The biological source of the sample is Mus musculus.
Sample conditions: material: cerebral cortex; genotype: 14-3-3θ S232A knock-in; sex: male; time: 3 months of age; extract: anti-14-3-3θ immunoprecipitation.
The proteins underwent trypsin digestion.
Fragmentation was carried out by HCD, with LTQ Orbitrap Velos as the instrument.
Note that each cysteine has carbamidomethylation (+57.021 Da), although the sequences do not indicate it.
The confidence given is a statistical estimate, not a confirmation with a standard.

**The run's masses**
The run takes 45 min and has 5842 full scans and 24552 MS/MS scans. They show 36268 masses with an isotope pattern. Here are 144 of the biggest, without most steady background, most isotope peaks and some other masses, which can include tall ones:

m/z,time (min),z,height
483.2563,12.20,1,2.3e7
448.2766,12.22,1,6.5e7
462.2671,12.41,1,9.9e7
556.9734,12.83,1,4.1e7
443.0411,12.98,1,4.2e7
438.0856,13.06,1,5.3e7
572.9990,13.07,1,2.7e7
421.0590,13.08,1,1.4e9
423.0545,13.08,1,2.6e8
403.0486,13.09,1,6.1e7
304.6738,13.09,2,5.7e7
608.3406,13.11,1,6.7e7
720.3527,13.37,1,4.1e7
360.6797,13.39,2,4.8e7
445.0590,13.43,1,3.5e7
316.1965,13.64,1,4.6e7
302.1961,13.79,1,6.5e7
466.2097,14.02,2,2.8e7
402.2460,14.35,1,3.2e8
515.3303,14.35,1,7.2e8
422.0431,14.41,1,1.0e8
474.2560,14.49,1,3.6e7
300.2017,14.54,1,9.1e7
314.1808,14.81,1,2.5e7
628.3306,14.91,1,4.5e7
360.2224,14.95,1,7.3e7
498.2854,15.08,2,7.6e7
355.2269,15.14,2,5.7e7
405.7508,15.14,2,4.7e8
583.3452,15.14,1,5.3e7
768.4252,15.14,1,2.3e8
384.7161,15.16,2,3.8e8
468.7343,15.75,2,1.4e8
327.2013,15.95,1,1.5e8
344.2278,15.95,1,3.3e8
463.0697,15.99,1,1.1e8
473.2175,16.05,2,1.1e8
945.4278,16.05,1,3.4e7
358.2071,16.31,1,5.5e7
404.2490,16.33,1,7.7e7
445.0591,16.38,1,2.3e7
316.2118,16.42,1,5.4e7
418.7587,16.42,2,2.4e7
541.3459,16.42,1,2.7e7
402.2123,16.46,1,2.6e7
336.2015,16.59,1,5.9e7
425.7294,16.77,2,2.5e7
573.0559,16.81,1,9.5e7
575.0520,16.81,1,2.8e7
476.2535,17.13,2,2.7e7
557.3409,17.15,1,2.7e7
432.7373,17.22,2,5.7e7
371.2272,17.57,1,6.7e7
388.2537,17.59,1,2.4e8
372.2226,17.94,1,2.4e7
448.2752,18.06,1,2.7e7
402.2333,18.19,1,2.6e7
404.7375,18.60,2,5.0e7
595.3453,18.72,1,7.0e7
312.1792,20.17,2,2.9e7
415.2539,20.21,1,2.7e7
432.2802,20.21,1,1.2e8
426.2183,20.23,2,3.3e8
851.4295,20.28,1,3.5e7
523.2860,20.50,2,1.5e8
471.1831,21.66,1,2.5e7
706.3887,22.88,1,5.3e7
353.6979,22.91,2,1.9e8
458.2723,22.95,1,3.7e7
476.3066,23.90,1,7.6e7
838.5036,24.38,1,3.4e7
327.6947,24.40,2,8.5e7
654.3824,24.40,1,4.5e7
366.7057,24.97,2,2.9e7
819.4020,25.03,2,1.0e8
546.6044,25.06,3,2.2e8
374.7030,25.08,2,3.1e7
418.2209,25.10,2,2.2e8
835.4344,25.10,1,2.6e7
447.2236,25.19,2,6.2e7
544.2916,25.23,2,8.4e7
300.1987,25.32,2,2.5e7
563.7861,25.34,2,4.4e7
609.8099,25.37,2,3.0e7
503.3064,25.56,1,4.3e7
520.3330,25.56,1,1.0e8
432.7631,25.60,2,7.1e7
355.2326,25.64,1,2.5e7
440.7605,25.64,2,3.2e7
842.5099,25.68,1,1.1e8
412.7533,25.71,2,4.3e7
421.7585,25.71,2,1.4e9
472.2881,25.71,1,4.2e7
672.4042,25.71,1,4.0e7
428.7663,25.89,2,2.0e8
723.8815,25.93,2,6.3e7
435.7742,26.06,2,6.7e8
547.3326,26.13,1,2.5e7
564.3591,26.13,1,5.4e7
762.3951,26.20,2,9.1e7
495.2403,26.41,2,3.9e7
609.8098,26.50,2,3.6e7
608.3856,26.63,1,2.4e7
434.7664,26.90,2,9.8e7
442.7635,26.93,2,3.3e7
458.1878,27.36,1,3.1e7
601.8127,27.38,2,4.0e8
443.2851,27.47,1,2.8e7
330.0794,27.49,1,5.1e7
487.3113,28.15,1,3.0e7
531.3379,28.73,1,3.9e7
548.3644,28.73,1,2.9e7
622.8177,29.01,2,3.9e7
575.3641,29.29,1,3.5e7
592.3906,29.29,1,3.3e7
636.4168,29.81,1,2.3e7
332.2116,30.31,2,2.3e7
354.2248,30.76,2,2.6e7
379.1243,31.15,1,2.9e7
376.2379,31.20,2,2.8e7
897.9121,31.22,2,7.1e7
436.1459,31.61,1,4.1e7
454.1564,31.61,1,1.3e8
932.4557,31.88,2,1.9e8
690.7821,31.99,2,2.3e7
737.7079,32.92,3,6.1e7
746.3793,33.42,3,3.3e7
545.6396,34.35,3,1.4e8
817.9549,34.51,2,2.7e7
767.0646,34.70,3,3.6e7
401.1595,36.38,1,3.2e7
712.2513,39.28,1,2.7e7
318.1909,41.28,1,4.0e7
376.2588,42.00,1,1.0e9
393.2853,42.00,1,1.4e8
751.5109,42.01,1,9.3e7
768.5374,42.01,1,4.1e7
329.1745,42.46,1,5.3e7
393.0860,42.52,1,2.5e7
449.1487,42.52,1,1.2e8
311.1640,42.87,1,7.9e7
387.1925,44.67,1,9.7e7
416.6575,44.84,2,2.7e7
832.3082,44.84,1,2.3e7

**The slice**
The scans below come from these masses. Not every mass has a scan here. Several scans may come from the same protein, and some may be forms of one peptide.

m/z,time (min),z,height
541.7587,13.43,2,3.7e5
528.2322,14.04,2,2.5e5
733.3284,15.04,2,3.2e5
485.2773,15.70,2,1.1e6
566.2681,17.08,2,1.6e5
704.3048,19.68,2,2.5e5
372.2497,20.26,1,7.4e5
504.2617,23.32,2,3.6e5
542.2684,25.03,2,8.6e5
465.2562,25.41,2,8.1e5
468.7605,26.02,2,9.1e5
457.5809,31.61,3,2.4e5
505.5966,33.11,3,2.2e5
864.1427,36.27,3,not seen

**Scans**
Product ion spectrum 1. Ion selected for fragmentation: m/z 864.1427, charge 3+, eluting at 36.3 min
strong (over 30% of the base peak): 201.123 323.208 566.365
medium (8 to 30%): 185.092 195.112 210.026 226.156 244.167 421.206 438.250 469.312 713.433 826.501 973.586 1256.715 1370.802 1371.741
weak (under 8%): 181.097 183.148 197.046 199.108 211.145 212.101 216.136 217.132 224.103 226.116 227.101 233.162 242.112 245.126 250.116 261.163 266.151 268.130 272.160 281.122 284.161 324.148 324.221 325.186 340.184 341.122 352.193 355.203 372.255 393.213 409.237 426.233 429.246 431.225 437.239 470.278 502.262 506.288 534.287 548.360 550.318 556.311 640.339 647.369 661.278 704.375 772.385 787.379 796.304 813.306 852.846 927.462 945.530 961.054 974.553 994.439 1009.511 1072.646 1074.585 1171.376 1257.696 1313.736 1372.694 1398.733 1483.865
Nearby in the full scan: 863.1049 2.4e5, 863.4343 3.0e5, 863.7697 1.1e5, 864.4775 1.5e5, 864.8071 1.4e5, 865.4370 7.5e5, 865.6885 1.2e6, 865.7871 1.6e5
Fragment assignments:
  244.17 y2+
  372.26 y3+
  469.31 y4+
  566.37 y5+
  713.43 y6+
  973.59 y8+
  1072.65 y9+
  1256.72 y11+
  1313.74 y12+
  1370.80 y13+
  1483.87 y14+
  216.14 b2+
  226.16 y2-H2O+
  199.11 b2-NH3+
  212.10 GGP internal
  224.10 GPS-H2O internal
  242.11 GPS internal
  266.15 PSV-H2O internal
  284.16 PSV internal
  323.21 PPK internal
  325.19 LGGP internal
  340.18 PEL internal
  421.21 PPPE internal
  431.23 PSVF internal
  437.24 PPEL internal
  470.28 FPPK internal
Top hit: SKPTCPPPELLGGPSVFIFPPKPK (99%)

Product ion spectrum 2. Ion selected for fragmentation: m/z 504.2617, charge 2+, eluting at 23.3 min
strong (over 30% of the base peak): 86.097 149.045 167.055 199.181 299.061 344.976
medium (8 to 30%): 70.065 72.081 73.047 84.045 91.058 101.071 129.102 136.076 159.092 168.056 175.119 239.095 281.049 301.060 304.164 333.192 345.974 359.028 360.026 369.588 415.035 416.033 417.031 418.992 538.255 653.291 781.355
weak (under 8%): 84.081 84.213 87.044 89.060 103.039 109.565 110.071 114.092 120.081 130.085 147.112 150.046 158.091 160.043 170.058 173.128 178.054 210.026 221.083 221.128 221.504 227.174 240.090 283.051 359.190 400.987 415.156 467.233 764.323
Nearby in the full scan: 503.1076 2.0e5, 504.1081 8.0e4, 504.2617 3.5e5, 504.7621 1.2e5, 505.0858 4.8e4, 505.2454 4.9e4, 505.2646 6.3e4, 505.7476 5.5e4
Fragment assignments:
  175.12 y1+
  304.16 y2+
  467.23 y3+
  538.26 y4+
  653.29 y5+
  781.36 y6+
  227.17 b2+
  158.09 y1-NH3+
  764.32 y6-NH3+
  199.18 a2+
  84.05 immonium E-H2O
  86.10 immonium L/I
  101.07 immonium Q
  136.08 immonium Y
Top hit: LLQDAYER (99%)

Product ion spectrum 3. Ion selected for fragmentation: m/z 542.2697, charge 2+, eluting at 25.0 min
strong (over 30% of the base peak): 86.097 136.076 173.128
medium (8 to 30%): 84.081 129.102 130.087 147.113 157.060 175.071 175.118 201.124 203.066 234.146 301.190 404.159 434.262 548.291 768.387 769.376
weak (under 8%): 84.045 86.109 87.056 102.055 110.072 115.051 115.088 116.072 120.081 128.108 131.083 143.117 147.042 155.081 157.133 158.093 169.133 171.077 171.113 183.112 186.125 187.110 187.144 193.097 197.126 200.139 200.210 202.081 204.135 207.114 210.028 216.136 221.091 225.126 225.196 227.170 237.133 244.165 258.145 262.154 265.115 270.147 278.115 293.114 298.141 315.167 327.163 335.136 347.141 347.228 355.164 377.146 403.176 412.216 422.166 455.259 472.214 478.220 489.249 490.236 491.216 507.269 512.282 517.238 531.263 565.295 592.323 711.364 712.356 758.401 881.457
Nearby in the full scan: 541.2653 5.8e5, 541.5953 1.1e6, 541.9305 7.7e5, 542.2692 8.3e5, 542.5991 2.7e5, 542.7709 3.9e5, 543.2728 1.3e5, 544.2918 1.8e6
Fragment assignments:
  147.11 y1+
  234.15 y2+
  347.23 y3+
  434.26 y4+
  711.36 y6+
  768.39 y7+
  881.46 y8+
  203.07 b2+
  129.10 y1-H2O+
  130.09 y1-NH3+
  216.14 y2-H2O+
  490.24 y9-NH3++
  298.14 b3-H2O+
  355.16 b4-H2O+
  175.07 a2+
  143.12 LG-CO internal
  171.11 LG internal
  173.13 SL-CO internal
  183.11 SL-H2O internal
  193.10 GY-CO internal
  201.12 SL internal
  202.08 NS internal
  221.09 GY internal
  278.12 YN internal
  315.17 NSL internal
  335.14 GYN internal
  422.17 GYNS internal
  84.08 immonium K-NH3
  86.10 immonium L/I
  87.06 immonium N
  136.08 immonium Y
Top hit: SDLGYNSLSK (99%)

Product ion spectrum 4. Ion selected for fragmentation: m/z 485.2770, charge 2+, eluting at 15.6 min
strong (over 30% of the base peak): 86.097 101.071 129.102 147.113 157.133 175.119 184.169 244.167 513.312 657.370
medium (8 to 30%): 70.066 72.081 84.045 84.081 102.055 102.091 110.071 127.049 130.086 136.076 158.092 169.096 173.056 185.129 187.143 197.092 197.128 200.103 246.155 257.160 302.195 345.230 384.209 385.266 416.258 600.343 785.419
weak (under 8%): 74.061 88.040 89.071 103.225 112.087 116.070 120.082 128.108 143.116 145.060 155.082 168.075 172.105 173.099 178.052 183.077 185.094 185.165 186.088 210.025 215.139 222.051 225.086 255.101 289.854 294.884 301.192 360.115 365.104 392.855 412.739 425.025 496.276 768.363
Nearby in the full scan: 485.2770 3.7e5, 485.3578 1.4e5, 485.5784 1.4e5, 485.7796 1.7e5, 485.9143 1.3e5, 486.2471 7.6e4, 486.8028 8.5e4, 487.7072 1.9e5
Fragment assignments:
  175.12 y1+
  246.16 y2+
  345.23 y3+
  416.26 y4+
  513.31 y5+
  257.16 y5++
  600.34 y6+
  657.37 y7+
  785.42 y8+
  185.13 b2+
  158.09 y1-NH3+
  384.21 y8-H2O++
  157.13 a2+
  127.05 GS-H2O internal
  145.06 GS internal
  169.10 PA internal
  186.09 QG internal
  200.10 AQ internal
  70.07 immonium P
  72.08 immonium V
  84.05 immonium Q-NH3
  86.10 immonium L/I
  101.07 immonium Q
  112.09 immonium R-NH3
Top hit: LAQGSPAVAR (99%)

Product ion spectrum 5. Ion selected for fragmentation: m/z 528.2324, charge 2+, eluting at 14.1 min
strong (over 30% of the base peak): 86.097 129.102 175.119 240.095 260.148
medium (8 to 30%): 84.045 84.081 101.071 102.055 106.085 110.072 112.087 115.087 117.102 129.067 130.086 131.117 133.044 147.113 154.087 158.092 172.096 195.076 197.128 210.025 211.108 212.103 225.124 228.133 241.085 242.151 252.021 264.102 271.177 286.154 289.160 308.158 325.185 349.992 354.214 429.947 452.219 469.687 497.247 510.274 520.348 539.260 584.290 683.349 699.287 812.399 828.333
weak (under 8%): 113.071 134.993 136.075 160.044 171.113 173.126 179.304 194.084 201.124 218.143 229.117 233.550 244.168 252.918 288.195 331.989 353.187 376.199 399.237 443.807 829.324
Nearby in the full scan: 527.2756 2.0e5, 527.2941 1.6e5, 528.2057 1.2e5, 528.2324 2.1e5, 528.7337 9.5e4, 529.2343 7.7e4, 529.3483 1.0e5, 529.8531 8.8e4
Fragment assignments:
  175.12 y1+
  289.16 y2+
  452.22 y3+
  539.26 y4+
  699.29 y5+
  828.33 y6+
  228.13 b2+
  158.09 y1-NH3+
  469.69 y7-H2O++
  211.11 b2-NH3+
  84.05 immonium E-H2O
  101.07 immonium Q
  102.06 immonium E
  112.09 immonium R-NH3
  133.04 immonium C(cam)
  136.08 immonium Y
Top hit: VQECSYNR (99%)

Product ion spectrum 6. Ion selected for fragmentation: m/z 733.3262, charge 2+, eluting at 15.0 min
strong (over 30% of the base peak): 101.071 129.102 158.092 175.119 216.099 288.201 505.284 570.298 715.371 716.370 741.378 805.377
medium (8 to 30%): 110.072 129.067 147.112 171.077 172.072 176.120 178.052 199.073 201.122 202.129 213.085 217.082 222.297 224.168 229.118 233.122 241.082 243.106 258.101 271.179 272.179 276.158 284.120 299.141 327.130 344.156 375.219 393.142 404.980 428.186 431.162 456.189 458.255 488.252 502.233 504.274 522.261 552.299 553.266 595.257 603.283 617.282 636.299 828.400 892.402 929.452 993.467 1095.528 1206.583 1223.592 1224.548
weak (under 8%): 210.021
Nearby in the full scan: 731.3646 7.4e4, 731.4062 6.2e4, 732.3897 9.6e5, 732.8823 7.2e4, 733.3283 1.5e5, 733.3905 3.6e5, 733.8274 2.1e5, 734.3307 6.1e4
Fragment assignments:
  147.11 y1+
  276.16 y2+
  375.22 y3+
  522.26 y4+
  805.38 y7+
  892.40 y8+
  993.47 y9+
  216.10 b2+
  344.16 b3+
  129.10 y1-H2O+
  741.38 y7-CH4SO+
  929.45 y9-CH4SO+
  199.07 b2-NH3+
  327.13 b3-NH3+
  101.07 immonium Q
Top hit: TNQETSPGEM(ox)VEK (99%)

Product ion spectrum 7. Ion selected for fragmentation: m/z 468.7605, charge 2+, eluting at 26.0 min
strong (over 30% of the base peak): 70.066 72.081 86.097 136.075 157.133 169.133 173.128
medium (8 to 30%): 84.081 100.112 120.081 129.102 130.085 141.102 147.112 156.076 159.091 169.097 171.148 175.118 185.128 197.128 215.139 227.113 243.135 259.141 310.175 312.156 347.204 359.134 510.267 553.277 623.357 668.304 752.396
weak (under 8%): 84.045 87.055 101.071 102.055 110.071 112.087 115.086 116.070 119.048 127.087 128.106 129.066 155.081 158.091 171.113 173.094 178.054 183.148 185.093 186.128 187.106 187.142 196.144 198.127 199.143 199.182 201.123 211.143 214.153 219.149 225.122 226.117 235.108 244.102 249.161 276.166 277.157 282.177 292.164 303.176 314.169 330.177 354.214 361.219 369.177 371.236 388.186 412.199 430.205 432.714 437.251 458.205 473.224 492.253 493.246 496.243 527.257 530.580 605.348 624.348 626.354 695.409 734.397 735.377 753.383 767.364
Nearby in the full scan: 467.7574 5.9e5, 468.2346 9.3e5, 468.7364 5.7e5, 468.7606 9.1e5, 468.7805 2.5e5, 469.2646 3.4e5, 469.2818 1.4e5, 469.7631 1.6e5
Fragment assignments:
  175.12 y1+
  276.17 y2+
  347.20 y3+
  510.27 y4+
  623.36 y5+
  752.40 y6+
  185.13 b2+
  314.17 b3+
  158.09 y1-NH3+
  259.14 y2-NH3+
  330.18 y3-NH3+
  492.25 y4-H2O+
  493.25 y4-NH3+
  605.35 y5-H2O+
  303.18 y5-H2O++
  734.40 y6-H2O+
  735.38 y6-NH3+
  157.13 a2+
  84.05 immonium E-H2O
  86.10 immonium L/I
  102.06 immonium E
  112.09 immonium R-NH3
  136.08 immonium Y
Top hit: ALEIYATR (99%)

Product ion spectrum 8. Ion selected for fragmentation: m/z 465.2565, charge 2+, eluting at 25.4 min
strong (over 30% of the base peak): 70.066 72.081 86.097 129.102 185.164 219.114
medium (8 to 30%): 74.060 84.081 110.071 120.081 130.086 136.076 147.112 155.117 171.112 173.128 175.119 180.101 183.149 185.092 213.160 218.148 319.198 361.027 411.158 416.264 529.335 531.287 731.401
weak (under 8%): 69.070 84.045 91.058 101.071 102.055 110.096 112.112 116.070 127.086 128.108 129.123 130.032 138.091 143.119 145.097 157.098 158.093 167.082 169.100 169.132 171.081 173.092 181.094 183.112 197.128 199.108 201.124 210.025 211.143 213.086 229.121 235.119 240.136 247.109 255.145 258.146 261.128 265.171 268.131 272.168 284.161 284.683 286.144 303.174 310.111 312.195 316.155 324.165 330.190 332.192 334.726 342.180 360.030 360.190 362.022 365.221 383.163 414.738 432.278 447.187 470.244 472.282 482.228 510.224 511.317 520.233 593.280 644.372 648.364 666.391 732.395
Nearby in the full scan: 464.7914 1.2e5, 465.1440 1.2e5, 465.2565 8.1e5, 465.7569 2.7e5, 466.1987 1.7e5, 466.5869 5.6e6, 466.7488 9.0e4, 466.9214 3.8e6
Fragment assignments:
  175.12 y1+
  303.17 y2+
  416.26 y3+
  531.29 y4+
  644.37 y5+
  731.40 y6+
  414.74 y7++
  199.11 b2+
  286.14 b3+
  158.09 y1-NH3+
  181.09 b2-H2O+
  268.13 b3-H2O+
  74.06 a1+
  171.11 a2+
  258.15 a3+
  70.07 immonium P
  84.05 immonium Q-NH3
  86.10 immonium L/I
  101.07 immonium Q
Top hit: TPSIDLQR (99%)

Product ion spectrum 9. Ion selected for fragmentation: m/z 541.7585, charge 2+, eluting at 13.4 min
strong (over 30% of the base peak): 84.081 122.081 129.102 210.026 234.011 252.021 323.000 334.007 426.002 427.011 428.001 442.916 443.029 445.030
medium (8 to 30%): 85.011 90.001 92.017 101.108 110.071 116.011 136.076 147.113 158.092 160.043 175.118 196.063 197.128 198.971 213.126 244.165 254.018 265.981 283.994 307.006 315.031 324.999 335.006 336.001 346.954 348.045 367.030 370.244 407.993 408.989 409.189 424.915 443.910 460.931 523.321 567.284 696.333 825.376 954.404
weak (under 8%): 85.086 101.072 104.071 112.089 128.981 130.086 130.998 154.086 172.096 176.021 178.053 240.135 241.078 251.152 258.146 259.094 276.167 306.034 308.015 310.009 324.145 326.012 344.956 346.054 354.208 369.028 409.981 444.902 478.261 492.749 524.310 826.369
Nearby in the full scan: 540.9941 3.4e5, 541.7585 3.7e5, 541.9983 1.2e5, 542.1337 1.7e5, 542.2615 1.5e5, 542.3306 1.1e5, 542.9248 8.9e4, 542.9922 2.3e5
Fragment assignments:
  175.12 y1+
  276.17 y2+
  567.28 y4+
  696.33 y5+
  825.38 y6+
  954.40 y7+
  258.15 b2+
  158.09 y1-NH3+
  240.14 b2-H2O+
  101.11 a1+
  84.08 immonium K-NH3
  101.07 immonium Q
  112.09 immonium R-NH3
  136.08 immonium Y
  85.09 immonium K-NH3 13C
Top hit: KEEEYQTR (90%)

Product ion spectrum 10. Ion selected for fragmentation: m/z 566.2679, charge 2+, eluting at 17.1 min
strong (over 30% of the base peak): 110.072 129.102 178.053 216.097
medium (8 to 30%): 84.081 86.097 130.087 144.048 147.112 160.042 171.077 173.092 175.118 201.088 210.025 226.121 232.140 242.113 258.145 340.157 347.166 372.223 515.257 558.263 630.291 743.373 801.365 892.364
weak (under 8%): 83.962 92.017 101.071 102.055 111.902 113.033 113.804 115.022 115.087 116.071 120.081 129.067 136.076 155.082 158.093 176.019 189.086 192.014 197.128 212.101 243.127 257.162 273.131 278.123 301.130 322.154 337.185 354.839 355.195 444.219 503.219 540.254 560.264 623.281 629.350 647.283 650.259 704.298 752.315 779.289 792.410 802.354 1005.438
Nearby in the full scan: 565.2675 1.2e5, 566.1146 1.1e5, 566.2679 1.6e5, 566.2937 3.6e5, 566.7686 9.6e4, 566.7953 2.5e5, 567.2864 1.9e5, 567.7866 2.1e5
Fragment assignments:
  175.12 y1+
  232.14 y2+
  347.17 y3+
  444.22 y4+
  515.26 y5+
  743.37 y7+
  189.09 b2+
  158.09 y1-NH3+
  171.08 b2-H2O+
  242.11 b3-H2O+
  86.10 immonium L/I
  102.06 immonium E
Top hit: STAEIDAPDGR (99%)

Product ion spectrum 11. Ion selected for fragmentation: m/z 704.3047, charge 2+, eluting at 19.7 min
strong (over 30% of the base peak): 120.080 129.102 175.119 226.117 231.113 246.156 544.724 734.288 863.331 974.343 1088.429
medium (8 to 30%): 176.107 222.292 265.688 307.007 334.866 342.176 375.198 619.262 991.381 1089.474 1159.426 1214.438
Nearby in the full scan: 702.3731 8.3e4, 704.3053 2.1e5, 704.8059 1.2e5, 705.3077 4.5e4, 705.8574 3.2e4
Fragment assignments:
  175.12 y1+
  246.16 y2+
  375.20 y3+
  619.26 y5+
  734.29 y6+
  863.33 y7+
  991.38 y8+
  1088.43 y9+
  544.72 y9++
  974.34 y8-NH3+
  231.11 b2-H2O+
  226.12 PQ internal
  120.08 immonium F
Top hit: FTAPQEDEDEAR (99%)

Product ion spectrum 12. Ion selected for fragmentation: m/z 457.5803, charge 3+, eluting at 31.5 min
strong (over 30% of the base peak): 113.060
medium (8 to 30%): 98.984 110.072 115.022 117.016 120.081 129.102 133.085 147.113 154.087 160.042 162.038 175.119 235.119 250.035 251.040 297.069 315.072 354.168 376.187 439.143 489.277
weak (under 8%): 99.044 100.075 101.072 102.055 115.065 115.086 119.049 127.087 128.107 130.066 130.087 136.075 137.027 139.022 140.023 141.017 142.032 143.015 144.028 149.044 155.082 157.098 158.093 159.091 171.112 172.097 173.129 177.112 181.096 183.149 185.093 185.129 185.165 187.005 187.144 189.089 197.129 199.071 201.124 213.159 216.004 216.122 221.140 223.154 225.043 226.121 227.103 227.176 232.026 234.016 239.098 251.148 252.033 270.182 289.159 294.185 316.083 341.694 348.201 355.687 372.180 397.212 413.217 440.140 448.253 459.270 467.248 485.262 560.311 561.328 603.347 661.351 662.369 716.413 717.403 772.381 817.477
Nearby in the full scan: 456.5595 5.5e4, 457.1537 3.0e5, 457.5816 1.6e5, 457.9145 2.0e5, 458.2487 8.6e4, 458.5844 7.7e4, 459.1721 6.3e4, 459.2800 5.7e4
Fragment assignments:
  175.12 y1+
  289.16 y3+
  376.19 y4+
  489.28 y5+
  560.31 y6+
  661.35 y7+
  235.12 b2+
  372.18 b3+
  485.26 b4+
  355.69 b6++
  158.09 y1-NH3+
  772.38 y8-NH3+
  354.17 b3-H2O+
  467.25 b4-H2O+
  397.21 b7-H2O++
  348.20 PHL internal
  101.07 immonium Q
  110.07 immonium H
Top hit: HPHLPQTALSGGR (99%)

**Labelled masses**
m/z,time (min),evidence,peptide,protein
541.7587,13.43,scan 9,KEEEYQTR,Rims1
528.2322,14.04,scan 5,VQECSYNR,Pkp4
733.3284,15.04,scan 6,TNQETSPGEM(ox)VEK,Dennd4a
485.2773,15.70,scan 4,LAQGSPAVAR,Sh3pxd2a
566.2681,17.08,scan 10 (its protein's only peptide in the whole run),STAEIDAPDGR,Dact3 (rests on one peptide)
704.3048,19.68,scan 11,FTAPQEDEDEAR,Mast1
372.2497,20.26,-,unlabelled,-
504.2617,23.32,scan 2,LLQDAYER,Mast1
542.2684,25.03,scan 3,SDLGYNSLSK,Dennd4a
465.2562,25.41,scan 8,TPSIDLQR,Dennd4a
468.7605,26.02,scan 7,ALEIYATR,Klc2
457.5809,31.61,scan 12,HPHLPQTALSGGR,Dennd4a
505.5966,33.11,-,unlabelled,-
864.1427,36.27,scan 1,SKPTCPPPELLGGPSVFIFPPKPK,-

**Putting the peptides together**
- Scans 2 and 11: 2 peptides of Microtubule-associated serine/threonine-protein kinase 1 (Mast1, Q9R1L5). These scans cover residues 255-262 and 809-820 of its 1570 residues.
- Scans 3, 6, 8 and 12: 4 peptides of DENN domain containing 4A (Dennd4a, E9Q8V6). These scans cover residues 892-914, 1048-1060 and 1223-1230 of its 1869 residues.